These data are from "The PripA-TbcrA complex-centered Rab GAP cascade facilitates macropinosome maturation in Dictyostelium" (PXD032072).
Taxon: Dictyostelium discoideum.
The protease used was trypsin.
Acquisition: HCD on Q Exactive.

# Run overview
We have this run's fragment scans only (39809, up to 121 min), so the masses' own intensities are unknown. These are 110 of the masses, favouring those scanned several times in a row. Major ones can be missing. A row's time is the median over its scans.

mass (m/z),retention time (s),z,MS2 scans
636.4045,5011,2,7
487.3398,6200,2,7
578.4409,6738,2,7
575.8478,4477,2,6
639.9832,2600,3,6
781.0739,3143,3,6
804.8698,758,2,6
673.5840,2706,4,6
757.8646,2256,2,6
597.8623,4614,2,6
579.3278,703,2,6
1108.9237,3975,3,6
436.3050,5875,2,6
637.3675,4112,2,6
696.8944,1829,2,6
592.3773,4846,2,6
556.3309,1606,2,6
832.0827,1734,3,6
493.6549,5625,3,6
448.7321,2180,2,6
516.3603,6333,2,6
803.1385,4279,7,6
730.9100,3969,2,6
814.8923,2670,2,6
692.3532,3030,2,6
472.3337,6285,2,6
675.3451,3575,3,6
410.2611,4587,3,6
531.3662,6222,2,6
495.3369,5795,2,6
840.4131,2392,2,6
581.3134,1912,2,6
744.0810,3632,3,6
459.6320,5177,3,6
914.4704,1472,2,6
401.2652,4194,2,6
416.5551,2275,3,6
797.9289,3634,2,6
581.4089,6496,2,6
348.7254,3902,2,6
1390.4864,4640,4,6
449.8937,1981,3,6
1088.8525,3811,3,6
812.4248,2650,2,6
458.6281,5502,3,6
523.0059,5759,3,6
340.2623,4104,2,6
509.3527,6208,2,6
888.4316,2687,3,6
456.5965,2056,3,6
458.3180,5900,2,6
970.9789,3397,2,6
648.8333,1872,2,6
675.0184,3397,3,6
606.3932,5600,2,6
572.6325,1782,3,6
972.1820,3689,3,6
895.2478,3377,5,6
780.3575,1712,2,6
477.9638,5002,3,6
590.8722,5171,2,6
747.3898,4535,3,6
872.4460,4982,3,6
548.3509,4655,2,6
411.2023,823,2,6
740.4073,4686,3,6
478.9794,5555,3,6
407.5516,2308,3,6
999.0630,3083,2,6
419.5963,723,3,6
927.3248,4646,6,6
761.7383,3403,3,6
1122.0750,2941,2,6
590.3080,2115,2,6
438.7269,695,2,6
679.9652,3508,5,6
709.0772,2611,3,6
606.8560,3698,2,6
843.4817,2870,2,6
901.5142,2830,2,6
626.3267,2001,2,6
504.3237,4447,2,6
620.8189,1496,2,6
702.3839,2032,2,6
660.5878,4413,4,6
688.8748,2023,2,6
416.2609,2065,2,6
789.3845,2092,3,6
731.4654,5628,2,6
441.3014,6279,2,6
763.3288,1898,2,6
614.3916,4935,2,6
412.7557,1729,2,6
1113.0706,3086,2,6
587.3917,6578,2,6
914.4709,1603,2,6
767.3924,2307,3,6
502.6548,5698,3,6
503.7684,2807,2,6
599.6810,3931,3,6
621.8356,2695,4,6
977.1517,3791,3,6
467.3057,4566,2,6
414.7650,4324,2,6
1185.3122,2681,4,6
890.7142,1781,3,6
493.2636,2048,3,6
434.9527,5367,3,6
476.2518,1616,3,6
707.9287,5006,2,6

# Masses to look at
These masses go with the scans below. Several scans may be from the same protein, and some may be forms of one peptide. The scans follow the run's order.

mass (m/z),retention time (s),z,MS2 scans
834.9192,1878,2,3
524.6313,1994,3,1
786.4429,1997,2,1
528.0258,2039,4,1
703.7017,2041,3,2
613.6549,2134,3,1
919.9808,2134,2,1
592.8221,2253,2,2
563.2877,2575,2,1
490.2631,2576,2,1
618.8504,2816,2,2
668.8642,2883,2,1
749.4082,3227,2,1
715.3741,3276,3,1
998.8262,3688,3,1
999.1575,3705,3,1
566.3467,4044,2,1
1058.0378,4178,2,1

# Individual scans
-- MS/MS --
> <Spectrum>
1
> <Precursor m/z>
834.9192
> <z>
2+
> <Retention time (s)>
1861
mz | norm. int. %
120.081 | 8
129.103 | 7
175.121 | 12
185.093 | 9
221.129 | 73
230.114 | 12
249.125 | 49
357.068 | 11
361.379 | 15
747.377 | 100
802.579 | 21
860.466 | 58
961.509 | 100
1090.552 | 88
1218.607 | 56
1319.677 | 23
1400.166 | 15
Hits:
#1 TFTTQETITNAQSAR, probability 0.99
Peak assignments: y(1) = 175.121 | y(7) = 747.377 | y(8) = 860.466 | y(9) = 961.509 | y(10) = 1090.552 | y(11) = 1218.607 | y(12) = 1319.677 | b(2) = 249.125 | a(2) = 221.129 | internal TQ = 230.114 | imm F = 120.081

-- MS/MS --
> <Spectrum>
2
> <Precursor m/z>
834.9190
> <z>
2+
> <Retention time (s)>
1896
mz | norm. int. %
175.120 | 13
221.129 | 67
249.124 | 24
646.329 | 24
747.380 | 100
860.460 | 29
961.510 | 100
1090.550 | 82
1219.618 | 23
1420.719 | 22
Same precursor as scan 1. The peaks in common include that scan's b(2), y(1), y(7), y(8), y(9) and y(10).
Hits:
#1 TFTTQETITNAQSAR, probability 0.99
Peak assignments: y(1) = 175.120 | y(6) = 646.329 | y(7) = 747.380 | y(8) = 860.460 | y(9) = 961.510 | y(10) = 1090.550 | y(13) = 1420.719 | b(2) = 249.124 | a(2) = 221.129

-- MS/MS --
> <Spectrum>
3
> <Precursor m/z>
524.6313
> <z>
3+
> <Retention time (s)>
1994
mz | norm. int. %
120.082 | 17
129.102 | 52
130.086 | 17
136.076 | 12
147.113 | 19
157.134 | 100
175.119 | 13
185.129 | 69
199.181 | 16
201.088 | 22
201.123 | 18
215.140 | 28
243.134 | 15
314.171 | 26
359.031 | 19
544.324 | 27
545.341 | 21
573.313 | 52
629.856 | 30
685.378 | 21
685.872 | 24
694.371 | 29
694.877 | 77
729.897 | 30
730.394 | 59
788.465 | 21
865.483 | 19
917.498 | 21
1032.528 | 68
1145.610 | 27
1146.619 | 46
Hits:
#1 LAEILDEKDRLEK, probability 0.99
Peak assignments: y(1) = 147.113 | y(4) = 545.341 | y(6) = 788.465 | y(7) = 917.498 | y(8) = 1032.528 | y(9) = 1145.610 | y(9) 2+ = 573.313 | y(10) 2+ = 629.856 | y(11) 2+ = 694.371 | y(12) 2+ = 729.897 | b(2) = 185.129 | b(3) = 314.171 | y(1)-H2O = 129.102 | y(1)-NH3 = 130.086 | y(11)-H2O 2+ = 685.378 | y(11)-NH3 2+ = 685.872 | a(2) = 157.134 | internal AE = 201.088 | internal EI-CO = 215.140 | internal EI = 243.134

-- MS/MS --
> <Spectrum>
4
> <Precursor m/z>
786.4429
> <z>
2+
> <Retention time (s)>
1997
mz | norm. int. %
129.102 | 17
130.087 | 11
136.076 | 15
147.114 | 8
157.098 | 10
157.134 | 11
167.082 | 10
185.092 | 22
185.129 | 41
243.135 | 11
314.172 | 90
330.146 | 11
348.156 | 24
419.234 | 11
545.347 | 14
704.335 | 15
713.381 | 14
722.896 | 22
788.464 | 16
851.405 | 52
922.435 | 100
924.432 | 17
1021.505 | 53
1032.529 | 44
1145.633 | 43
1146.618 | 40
The same neutral mass as scan 3, at another charge and at about the same time. Recurring here: scan 3's b(2), b(3), y(1), y(4), y(6), y(8) and y(9).
Hits:
#1 LAEILDEKDRLEK, probability 0.99
Peak assignments: y(1) = 147.114 | y(4) = 545.347 | y(6) = 788.464 | y(8) = 1032.529 | y(9) = 1145.633 | b(2) = 185.129 | b(3) = 314.172 | b(12) 2+ = 713.381 | y(1)-H2O = 129.102 | y(1)-NH3 = 130.087 | a(2) = 157.134 | internal EI = 243.135

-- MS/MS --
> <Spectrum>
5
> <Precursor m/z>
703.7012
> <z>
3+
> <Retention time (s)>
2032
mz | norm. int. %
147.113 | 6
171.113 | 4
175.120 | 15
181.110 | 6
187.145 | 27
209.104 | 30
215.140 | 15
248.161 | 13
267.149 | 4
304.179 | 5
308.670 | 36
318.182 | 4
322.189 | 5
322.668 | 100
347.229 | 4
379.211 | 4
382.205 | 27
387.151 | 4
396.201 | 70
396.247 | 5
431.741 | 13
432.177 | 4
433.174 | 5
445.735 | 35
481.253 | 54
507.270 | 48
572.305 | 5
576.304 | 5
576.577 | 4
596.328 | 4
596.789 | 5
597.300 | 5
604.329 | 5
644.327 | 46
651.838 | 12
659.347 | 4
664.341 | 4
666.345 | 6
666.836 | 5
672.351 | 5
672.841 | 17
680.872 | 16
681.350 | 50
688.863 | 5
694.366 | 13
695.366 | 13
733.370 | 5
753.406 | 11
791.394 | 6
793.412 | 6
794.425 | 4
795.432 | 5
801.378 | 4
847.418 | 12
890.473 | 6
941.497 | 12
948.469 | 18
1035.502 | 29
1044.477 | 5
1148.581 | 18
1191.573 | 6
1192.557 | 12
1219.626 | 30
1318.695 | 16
Hits:
#1 HAIGQHFVALSTNEQEVTK, probability 0.99
Peak assignments: y(1) = 147.113 | y(2) = 248.161 | y(3) = 347.229 | y(5) = 604.329 | y(6) = 733.370 | y(7) = 847.418 | y(8) = 948.469 | y(9) = 1035.502 | y(10) = 1148.581 | y(11) = 1219.626 | y(12) = 1318.695 | b(2) = 209.104 | b(3) = 322.189 | b(4) = 379.211 | b(5) = 507.270 | b(6) = 644.327 | b(6) 2+ = 322.668 | b(7) = 791.394 | b(7) 2+ = 396.201 | b(8) = 890.473 | b(8) 2+ = 445.735 | b(9) 2+ = 481.253 | b(13) 2+ = 688.863 | y(14)-NH3 2+ = 793.412 | b(3)-H2O = 304.179 | b(11)-H2O 2+ = 572.305 | a(2) = 181.110 | internal IG = 171.113 | internal FVA = 318.182 | internal EQE = 387.151 | internal STNE = 432.177

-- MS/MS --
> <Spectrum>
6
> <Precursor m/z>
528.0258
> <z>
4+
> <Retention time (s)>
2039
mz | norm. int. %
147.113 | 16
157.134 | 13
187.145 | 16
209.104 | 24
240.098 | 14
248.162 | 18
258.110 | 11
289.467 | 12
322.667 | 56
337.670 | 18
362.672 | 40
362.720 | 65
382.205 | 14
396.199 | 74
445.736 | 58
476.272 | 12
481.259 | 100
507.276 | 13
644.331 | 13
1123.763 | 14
Same neutral mass as scan 5, in a different charge state and at about the same time. Recurring here: scan 5's b(5), b(6), b(6) 2+, b(7) 2+, b(8) 2+, b(9) 2+, y(1) and y(2).
Hits:
#1 HAIGQHFVALSTNEQEVTK, probability 0.99
Peak assignments: y(1) = 147.113 | y(2) = 248.162 | y(4) = 476.272 | b(2) = 209.104 | b(5) = 507.276 | b(6) = 644.331 | b(6) 2+ = 322.667 | b(7) 2+ = 396.199 | b(8) 2+ = 445.736 | b(9) 2+ = 481.259 | internal EQ-H2O = 240.098 | internal EQ = 258.110

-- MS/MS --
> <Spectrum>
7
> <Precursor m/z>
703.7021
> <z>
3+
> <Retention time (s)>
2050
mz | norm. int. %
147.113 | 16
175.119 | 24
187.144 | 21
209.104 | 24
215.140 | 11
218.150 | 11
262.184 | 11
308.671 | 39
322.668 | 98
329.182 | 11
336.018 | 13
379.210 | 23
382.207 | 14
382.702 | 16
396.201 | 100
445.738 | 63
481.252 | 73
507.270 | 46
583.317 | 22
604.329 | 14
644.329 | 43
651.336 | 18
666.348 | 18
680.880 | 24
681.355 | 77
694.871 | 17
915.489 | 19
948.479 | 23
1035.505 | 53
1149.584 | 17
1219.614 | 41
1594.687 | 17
Same precursor as scan 5 and at about the same time. Recurring here: that scan's b(7) 2+, b(8) 2+, b(9) 2+, y(1), y(5), y(8), y(9) and y(11).
Hits:
#1 HAIGQHFVALSTNEQEVTK, probability 0.99
Peak assignments: y(1) = 147.113 | y(5) = 604.329 | y(8) = 948.479 | y(9) = 1035.505 | y(11) = 1219.614 | b(2) = 209.104 | b(4) = 379.210 | b(5) = 507.270 | b(6) = 644.329 | b(6) 2+ = 322.668 | b(7) 2+ = 396.201 | b(8) 2+ = 445.738 | b(9) 2+ = 481.252 | y(12)-NH3 2+ = 651.336

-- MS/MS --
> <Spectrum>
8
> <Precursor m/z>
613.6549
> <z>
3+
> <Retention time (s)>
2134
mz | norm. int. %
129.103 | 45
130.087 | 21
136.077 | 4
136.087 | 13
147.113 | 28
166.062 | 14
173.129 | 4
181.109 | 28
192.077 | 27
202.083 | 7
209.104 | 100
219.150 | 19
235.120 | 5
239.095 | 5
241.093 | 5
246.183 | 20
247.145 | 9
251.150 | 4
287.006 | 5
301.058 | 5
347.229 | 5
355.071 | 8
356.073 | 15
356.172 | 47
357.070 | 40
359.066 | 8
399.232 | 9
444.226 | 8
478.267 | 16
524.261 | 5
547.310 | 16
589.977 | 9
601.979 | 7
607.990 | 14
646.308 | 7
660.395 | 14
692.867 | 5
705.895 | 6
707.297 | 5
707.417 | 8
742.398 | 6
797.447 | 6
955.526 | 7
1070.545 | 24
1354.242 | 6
Hits:
#1 AHFVSNIDGTHLAETVK, probability 0.99
Peak assignments: y(1) = 147.113 | y(2) = 246.183 | y(3) = 347.229 | y(5) = 547.310 | y(6) = 660.395 | y(7) = 797.447 | y(7) 2+ = 399.232 | y(9) = 955.526 | y(9) 2+ = 478.267 | y(10) = 1070.545 | y(13) 2+ = 692.867 | y(14) 2+ = 742.398 | y(16) 3+ = 589.977 | b(2) = 209.104 | b(3) = 356.172 | y(1)-H2O = 129.103 | y(1)-NH3 = 130.087 | b(5)-H2O = 524.261 | a(2) = 181.109 | internal SN = 202.083 | internal FV-CO = 219.150 | internal FV = 247.145 | internal HL = 251.150

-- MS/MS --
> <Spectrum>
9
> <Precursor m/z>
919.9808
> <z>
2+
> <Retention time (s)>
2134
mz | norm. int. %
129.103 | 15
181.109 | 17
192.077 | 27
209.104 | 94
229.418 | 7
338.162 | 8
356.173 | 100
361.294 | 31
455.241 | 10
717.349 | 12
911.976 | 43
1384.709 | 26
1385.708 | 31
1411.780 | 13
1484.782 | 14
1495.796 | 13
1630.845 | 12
Hits:
#1 AHFVSNIDGTHLAETVK, probability 0.60
#2 none of these, probability 0.40
Peak assignments: y(13) = 1384.709 | y(15) = 1630.845 | b(2) = 209.104 | b(3) = 356.173 | b(4) = 455.241 | y(1)-H2O = 129.103 | b(3)-H2O = 338.162 | a(2) = 181.109 | y(13) 13C = 1385.708

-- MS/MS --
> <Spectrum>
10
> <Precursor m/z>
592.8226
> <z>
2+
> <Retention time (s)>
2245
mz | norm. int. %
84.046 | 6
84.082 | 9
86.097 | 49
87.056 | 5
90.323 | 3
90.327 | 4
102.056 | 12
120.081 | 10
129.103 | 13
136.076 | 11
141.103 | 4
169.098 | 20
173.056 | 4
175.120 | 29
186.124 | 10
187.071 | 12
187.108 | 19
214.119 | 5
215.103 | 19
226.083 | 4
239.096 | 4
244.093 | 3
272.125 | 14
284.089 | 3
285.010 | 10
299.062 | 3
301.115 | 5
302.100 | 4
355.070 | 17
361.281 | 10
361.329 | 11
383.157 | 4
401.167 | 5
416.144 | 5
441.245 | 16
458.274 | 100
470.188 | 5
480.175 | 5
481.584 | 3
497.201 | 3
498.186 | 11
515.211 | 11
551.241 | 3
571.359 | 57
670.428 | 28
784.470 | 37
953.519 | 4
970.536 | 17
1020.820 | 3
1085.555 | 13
Hits:
#1 VDGENVIPSVR, probability 0.99
Peak assignments: y(1) = 175.120 | y(4) = 458.274 | y(5) = 571.359 | y(6) = 670.428 | y(7) = 784.470 | y(9) = 970.536 | y(10) = 1085.555 | b(2) = 215.103 | b(3) = 272.125 | b(4) = 401.167 | b(5) = 515.211 | y(4)-NH3 = 441.245 | b(4)-H2O = 383.157 | b(5)-H2O = 497.201 | b(5)-NH3 = 498.186 | a(2) = 187.108 | internal DG = 173.056 | internal NV-CO = 186.124 | internal GE = 187.071 | internal NV = 214.119 | internal EN-H2O = 226.083 | internal EN = 244.093 | internal DGE-H2O = 284.089 | internal GEN = 301.115 | internal DGE = 302.100 | internal DGEN = 416.144 | imm E-H2O = 84.046 | imm L/I = 86.097 | imm N = 87.056 | imm E = 102.056

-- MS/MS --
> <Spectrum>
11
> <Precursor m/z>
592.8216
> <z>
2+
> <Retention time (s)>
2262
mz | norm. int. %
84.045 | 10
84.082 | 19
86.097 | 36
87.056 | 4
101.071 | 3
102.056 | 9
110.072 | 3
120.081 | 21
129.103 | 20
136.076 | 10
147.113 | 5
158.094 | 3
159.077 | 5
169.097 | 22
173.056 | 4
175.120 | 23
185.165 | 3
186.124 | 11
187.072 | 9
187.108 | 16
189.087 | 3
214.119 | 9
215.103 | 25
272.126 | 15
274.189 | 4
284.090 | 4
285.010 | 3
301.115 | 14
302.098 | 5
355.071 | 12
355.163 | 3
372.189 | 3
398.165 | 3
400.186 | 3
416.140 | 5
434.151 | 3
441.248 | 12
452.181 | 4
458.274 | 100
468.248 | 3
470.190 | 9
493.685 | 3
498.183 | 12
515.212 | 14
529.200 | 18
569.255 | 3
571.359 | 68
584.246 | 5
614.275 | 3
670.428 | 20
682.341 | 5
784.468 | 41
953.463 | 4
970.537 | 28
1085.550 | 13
Same precursor as scan 10 and at about the same time. Shared peaks include that scan's b(3), b(5), y(1), y(4), y(5), y(6), y(7) and y(9).
Hits:
#1 VDGENVIPSVR, probability 0.99
Peak assignments: y(1) = 175.120 | y(2) = 274.189 | y(4) = 458.274 | y(5) = 571.359 | y(6) = 670.428 | y(7) = 784.468 | y(9) = 970.537 | b(2) = 215.103 | b(3) = 272.126 | b(5) = 515.212 | b(6) = 614.275 | y(1)-NH3 = 158.094 | y(4)-NH3 = 441.248 | b(5)-NH3 = 498.183 | a(2) = 187.108 | internal GE-CO = 159.077 | internal DG = 173.056 | internal NV-CO = 186.124 | internal GE = 187.072 | internal NV = 214.119 | internal DGE-H2O = 284.090 | internal GEN = 301.115 | internal DGE = 302.098 | internal GENV = 400.186 | internal DGEN = 416.140 | imm E-H2O = 84.045 | imm L/I = 86.097 | imm N = 87.056 | imm E = 102.056

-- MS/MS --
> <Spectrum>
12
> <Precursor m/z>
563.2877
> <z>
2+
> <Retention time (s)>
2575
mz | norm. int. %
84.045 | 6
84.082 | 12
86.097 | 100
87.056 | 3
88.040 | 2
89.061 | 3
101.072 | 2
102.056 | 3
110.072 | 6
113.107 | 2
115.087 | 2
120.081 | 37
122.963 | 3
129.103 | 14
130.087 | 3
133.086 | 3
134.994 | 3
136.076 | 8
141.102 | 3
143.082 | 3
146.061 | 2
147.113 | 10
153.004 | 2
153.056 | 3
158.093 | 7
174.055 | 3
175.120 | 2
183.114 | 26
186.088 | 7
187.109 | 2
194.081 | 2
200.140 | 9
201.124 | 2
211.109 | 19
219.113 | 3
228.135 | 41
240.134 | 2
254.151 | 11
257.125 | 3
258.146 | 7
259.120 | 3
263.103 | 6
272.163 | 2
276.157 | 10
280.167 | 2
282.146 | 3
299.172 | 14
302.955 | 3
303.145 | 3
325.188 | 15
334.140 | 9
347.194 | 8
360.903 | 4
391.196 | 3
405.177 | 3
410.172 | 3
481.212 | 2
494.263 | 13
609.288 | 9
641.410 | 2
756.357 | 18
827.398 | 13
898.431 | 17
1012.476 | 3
Hits:
#1 LNAAFDFAEK, probability 0.99
Peak assignments: y(1) = 147.113 | y(2) = 276.157 | y(3) = 347.194 | y(4) = 494.263 | y(5) = 609.288 | y(6) = 756.357 | y(7) = 827.398 | y(8) = 898.431 | y(9) = 1012.476 | b(2) = 228.135 | b(3) = 299.172 | y(1)-H2O = 129.103 | y(1)-NH3 = 130.087 | y(2)-H2O = 258.146 | b(2)-NH3 = 211.109 | b(3)-NH3 = 282.146 | a(2) = 200.140 | internal AA-CO = 115.087 | internal AA = 143.082 | internal NA-CO = 158.093 | internal NA = 186.088 | internal AF = 219.113 | internal NAA = 257.125 | internal FD = 263.103 | internal AFD = 334.140 | internal AAFD = 405.177 | internal FDF = 410.172 | internal AFDF = 481.212 | imm E-H2O = 84.045 | imm K-NH3 = 84.082 | imm L/I = 86.097 | imm N = 87.056 | imm D = 88.040 | imm E = 102.056 | imm F = 120.081

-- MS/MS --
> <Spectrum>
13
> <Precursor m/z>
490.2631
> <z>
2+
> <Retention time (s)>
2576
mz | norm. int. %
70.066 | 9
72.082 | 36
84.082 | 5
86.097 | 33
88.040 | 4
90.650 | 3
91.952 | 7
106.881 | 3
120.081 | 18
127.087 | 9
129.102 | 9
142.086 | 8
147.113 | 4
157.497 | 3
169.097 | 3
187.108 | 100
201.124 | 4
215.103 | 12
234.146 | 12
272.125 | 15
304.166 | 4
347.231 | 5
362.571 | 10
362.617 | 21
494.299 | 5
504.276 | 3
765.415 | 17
Hits:
#1 DVDGVFLSK, probability 0.90
Peak assignments: y(1) = 147.113 | y(2) = 234.146 | y(3) = 347.231 | y(4) = 494.299 | y(7) = 765.415 | b(2) = 215.103 | y(1)-H2O = 129.102 | a(1) = 88.040 | a(2) = 187.108 | internal LS = 201.124 | internal VDG = 272.125 | internal GVF = 304.166 | imm V = 72.082 | imm K-NH3 = 84.082 | imm L/I = 86.097 | imm F = 120.081

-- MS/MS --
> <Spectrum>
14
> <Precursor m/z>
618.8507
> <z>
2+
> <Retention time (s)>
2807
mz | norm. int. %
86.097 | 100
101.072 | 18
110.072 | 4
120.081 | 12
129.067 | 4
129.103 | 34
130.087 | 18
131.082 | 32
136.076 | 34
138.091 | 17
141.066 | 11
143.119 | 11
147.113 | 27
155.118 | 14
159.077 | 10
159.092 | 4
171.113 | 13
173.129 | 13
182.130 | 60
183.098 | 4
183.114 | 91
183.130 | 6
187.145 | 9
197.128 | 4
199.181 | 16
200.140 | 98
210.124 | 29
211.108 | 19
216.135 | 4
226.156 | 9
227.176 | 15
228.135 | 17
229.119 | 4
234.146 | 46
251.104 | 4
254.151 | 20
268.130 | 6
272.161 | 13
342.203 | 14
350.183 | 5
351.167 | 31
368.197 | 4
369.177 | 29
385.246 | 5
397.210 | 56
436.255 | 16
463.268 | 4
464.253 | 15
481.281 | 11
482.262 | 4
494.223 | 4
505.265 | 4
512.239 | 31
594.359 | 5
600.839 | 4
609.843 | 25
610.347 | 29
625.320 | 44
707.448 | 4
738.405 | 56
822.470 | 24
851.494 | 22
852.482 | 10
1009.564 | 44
Hits:
#1 QVGTILLDYSK, probability 0.99
Peak assignments: y(1) = 147.113 | y(2) = 234.146 | y(3) = 397.210 | y(4) = 512.239 | y(5) = 625.320 | y(6) = 738.405 | y(7) = 851.494 | y(9) = 1009.564 | b(2) = 228.135 | y(1)-H2O = 129.103 | y(1)-NH3 = 130.087 | y(2)-H2O = 216.135 | y(4)-H2O = 494.223 | b(2)-H2O = 210.124 | b(2)-NH3 = 211.108 | b(3)-NH3 = 268.130 | b(4)-H2O = 368.197 | b(4)-NH3 = 369.177 | b(5)-H2O = 481.281 | b(5)-NH3 = 482.262 | b(6)-H2O = 594.359 | b(7)-H2O = 707.448 | b(8)-H2O = 822.470 | a(1) = 101.072 | a(2) = 200.140 | precursor-H2O 2+ = 609.843 | internal GT-CO = 131.082 | internal GT-H2O = 141.066 | internal GT = 159.077 | internal IL-CO = 199.181 | internal IL = 227.176 | internal LD = 229.119 | internal YS = 251.104 | internal GTI-H2O = 254.151 | internal GTI = 272.161 | internal LLD = 342.203 | internal GTIL = 385.246 | internal LLDY = 505.265 | imm L/I = 86.097 | imm Y = 136.076 | precursor-H2O 2+ 13C = 610.347

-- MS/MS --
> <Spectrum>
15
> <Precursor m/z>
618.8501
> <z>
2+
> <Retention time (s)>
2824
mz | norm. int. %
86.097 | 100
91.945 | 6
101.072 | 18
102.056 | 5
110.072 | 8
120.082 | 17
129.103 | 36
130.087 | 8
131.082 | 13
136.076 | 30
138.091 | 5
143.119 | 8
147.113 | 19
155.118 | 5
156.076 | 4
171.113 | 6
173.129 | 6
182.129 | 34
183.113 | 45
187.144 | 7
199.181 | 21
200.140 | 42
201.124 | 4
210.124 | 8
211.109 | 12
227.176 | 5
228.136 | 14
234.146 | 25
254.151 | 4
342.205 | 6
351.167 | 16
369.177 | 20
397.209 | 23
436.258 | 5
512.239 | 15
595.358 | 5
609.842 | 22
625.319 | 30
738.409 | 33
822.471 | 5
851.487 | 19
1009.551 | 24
The same precursor as scan 14 and at about the same time. Shared peaks include scan 14's y(1), y(2), y(3), y(4), y(5), y(6), y(7) and y(9).
Hits:
#1 QVGTILLDYSK, probability 0.99
Peak assignments: y(1) = 147.113 | y(2) = 234.146 | y(3) = 397.209 | y(4) = 512.239 | y(5) = 625.319 | y(6) = 738.409 | y(7) = 851.487 | y(9) = 1009.551 | b(2) = 228.136 | y(1)-H2O = 129.103 | y(1)-NH3 = 130.087 | b(2)-H2O = 210.124 | b(2)-NH3 = 211.109 | b(4)-NH3 = 369.177 | b(8)-H2O = 822.471 | a(1) = 101.072 | a(2) = 200.140 | precursor-H2O 2+ = 609.842 | internal IL-CO = 199.181 | internal IL = 227.176 | internal LLD = 342.205 | imm L/I = 86.097 | imm Y = 136.076

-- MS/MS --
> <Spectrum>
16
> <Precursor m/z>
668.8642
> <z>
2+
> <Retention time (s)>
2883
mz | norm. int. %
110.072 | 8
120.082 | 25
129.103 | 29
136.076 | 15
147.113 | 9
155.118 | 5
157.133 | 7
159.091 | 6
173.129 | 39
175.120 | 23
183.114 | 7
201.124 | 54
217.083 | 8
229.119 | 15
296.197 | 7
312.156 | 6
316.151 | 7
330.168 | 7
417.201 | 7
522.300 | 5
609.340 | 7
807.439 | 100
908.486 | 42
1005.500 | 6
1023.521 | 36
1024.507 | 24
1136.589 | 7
Hits:
#1 LSLDTPTSTFVR, probability 0.99
Peak assignments: y(1) = 175.120 | y(4) = 522.300 | y(5) = 609.340 | y(7) = 807.439 | y(8) = 908.486 | y(9) = 1023.521 | y(10) = 1136.589 | b(2) = 201.124 | y(9)-H2O = 1005.500 | b(2)-H2O = 183.114 | b(3)-H2O = 296.197 | a(2) = 173.129 | internal DT = 217.083 | internal LD = 229.119 | internal LDT-H2O = 312.156 | internal SLD = 316.151 | internal LDT = 330.168 | internal SLDT = 417.201 | imm F = 120.082

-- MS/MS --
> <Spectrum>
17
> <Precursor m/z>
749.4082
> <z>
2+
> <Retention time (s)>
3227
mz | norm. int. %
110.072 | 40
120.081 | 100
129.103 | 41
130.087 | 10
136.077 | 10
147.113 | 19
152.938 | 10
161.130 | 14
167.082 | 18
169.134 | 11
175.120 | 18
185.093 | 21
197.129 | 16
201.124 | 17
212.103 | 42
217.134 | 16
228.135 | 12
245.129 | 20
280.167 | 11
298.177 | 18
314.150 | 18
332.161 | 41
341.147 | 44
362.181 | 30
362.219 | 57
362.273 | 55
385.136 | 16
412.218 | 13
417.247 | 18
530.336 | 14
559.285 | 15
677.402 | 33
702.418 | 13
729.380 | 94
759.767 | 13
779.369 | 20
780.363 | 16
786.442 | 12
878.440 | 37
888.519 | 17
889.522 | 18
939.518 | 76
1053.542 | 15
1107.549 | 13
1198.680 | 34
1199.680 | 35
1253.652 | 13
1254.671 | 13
Hits:
#1 FPSLNPLPNEIEK, probability 0.99
Peak assignments: y(1) = 147.113 | y(6) = 729.380 | y(8) = 939.518 | b(2) = 245.129 | b(3) = 332.161 | b(5) = 559.285 | y(1)-H2O = 129.103 | y(1)-NH3 = 130.087 | b(3)-H2O = 314.150 | a(2) = 217.134 | internal PSL-H2O = 280.167 | internal PSL = 298.177 | internal PNE = 341.147 | internal PSLN = 412.218 | imm F = 120.081

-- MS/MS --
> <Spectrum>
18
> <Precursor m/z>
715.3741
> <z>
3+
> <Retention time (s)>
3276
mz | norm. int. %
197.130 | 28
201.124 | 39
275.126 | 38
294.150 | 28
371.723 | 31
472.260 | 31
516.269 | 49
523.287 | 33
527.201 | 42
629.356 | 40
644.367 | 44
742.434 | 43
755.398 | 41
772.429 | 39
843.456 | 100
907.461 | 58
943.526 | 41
Hits:
#1 HHQILLSNFFAQTEALM[Oxidation]K, probability 0.90
Peak assignments: y(2) = 294.150 | y(8) = 907.461 | b(2) = 275.126 | b(4) = 516.269 | b(5) = 629.356 | b(6) = 742.434 | b(6) 2+ = 371.723 | b(8) = 943.526 | b(8) 2+ = 472.260 | y(6)-CH4SO = 644.367 | y(7)-CH4SO = 772.429 | y(8)-CH4SO = 843.456 | internal LS = 201.124

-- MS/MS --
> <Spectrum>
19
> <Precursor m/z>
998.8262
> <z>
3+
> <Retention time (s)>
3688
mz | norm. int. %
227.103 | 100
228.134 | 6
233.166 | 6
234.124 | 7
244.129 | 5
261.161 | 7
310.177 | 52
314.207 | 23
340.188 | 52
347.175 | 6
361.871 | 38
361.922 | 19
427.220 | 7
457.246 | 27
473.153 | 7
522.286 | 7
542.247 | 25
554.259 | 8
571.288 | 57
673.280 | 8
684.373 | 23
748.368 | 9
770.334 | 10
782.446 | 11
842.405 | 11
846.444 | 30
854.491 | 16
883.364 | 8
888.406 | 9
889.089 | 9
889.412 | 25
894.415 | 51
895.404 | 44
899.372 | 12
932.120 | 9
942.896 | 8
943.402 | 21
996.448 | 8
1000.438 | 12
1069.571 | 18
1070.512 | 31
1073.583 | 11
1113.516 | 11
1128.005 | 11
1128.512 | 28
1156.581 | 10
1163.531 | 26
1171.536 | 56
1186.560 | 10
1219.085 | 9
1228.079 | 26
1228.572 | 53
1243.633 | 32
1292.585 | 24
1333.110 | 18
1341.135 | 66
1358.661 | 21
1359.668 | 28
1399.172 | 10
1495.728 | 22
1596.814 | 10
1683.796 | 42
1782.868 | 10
Hits:
#1 SILPELSDNNEVSTHDSSTNGLINFYK, probability 0.99
Peak assignments: y(2) = 310.177 | y(3) = 457.246 | y(4) = 571.288 | y(5) = 684.373 | y(7) = 854.491 | y(9) = 1069.571 | y(10) = 1156.581 | y(11) = 1243.633 | y(12) = 1358.661 | y(13) = 1495.728 | y(13) 2+ = 748.368 | y(15) = 1683.796 | y(15) 2+ = 842.405 | y(16) = 1782.868 | y(19) 2+ = 1070.512 | y(20) 2+ = 1128.005 | y(21) 2+ = 1171.536 | y(22) 2+ = 1228.079 | y(23) 2+ = 1292.585 | y(24) 2+ = 1341.135 | y(24) 3+ = 894.415 | b(3) = 314.207 | y(4)-NH3 = 554.259 | y(22)-H2O 2+ = 1219.085 | b(5)-H2O = 522.286 | internal PE = 227.103 | internal IN = 228.134 | internal LPE = 340.188 | internal PELS = 427.220 | internal PELSD = 542.247 | y(20) 2+ 13C = 1128.512 | y(22) 2+ 13C = 1228.572 | y(12) 13C = 1359.668

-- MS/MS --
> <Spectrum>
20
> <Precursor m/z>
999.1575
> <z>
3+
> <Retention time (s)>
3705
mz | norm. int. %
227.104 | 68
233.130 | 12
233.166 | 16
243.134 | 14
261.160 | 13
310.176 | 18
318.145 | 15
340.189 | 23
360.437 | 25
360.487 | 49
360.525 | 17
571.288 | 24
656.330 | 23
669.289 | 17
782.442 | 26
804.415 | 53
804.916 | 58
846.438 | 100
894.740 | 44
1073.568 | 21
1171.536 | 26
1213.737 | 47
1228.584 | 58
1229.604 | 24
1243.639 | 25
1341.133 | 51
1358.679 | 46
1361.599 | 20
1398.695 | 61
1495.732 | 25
Hits:
#1 SILPELSDNNEVSTHDSSTNGLINFYK selected as M+1, probability 0.90
Peak assignments: y(2) = 310.176 | y(4) = 571.288 | y(11) = 1243.639 | y(12) = 1358.679 | y(13) = 1495.732 | y(21) 2+ = 1171.536 | y(24) 2+ = 1341.133 | b(13) = 1398.695 | internal LPE = 340.189

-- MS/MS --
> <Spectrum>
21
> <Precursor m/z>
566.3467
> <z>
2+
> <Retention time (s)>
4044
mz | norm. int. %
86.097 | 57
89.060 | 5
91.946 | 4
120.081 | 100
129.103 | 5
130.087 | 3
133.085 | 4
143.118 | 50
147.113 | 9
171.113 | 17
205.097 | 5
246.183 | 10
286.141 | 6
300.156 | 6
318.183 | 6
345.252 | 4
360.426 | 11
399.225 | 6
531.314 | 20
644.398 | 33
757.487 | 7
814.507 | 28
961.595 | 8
Hits:
#1 GLFGILGEVVK, probability 0.99
Peak assignments: y(1) = 147.113 | y(2) = 246.183 | y(3) = 345.252 | y(5) = 531.314 | y(6) = 644.398 | y(7) = 757.487 | y(8) = 814.507 | b(2) = 171.113 | b(3) = 318.183 | y(1)-H2O = 129.103 | y(1)-NH3 = 130.087 | a(2) = 143.118 | internal FG = 205.097 | internal GEV = 286.141 | internal LGE = 300.156 | internal LGEV = 399.225 | imm L/I = 86.097 | imm F = 120.081

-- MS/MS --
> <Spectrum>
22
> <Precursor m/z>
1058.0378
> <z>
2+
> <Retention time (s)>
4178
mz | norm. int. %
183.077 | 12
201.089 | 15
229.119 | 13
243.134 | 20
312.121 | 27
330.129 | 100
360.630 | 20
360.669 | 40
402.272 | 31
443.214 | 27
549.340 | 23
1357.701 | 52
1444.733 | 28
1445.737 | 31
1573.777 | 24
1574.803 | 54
Hits:
#1 EAELVESSTDYQTLFAALK, probability 0.90
Peak assignments: y(4) = 402.272 | y(5) = 549.340 | y(12) = 1357.701 | y(13) = 1444.733 | y(14) = 1573.777 | b(2) = 201.089 | b(3) = 330.129 | b(4) = 443.214 | b(2)-H2O = 183.077 | b(3)-H2O = 312.121 | internal VE = 229.119 | internal EL = 243.134 | y(13) 13C = 1445.737

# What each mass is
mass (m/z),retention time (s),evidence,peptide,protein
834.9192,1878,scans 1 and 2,TFTTQETITNAQSAR,gpi
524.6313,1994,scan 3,LAEILDEKDRLEK,ctxB
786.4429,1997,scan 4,LAEILDEKDRLEK,ctxB
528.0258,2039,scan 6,HAIGQHFVALSTNEQEVTK,gpi
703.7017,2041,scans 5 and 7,HAIGQHFVALSTNEQEVTK,gpi
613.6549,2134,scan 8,AHFVSNIDGTHLAETVK,gpi
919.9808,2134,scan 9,AHFVSNIDGTHLAETVK (uncertain),"gpi, if the peptide is right"
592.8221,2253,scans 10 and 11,VDGENVIPSVR,gpi
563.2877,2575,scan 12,LNAAFDFAEK,ctxB (or a close relative)
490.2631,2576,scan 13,DVDGVFLSK,-
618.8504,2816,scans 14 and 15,QVGTILLDYSK,gpi
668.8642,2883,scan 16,LSLDTPTSTFVR,pyk
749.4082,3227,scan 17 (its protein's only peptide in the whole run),FPSLNPLPNEIEK,Large ribosomal subunit protein mL46 (Q54G88) (rests on one peptide)
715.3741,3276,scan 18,HHQILLSNFFAQTEALM[Oxidation]K,gpi
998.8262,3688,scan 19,SILPELSDNNEVSTHDSSTNGLINFYK,gpi
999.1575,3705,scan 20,SILPELSDNNEVSTHDSSTNGLINFYK selected as M+1,gpi
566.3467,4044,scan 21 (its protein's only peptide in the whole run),GLFGILGEVVK,DDB_G0288155 (rests on one peptide)
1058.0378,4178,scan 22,EAELVESSTDYQTLFAALK,pyk

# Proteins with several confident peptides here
- Scans 1, 2, 5, 6, 7, 8, 10, 11, 14, 15, 18, 19 and 20: 7 peptides of Glucose-6-phosphate isomerase (gpi, Q5V9E9). These scans cover residues 45-55, 112-122, 181-197, 212-226, 245-263, 427-444 and 530-556 of its 561 residues. Scan 9 may belong here too.
- Scans 3, 4 and 12: 2 peptides of Cortexillin-2 (ctxB, Q550R2). These scans cover residues 187-196 and 334-346 of its 441 residues. 1 of the peptides could also come from a close relative.
- Scans 16 and 22: 2 peptides of Pyruvate kinase (pyk, Q54RF5). These scans cover residues 10-21 and 354-372 of its 507 residues.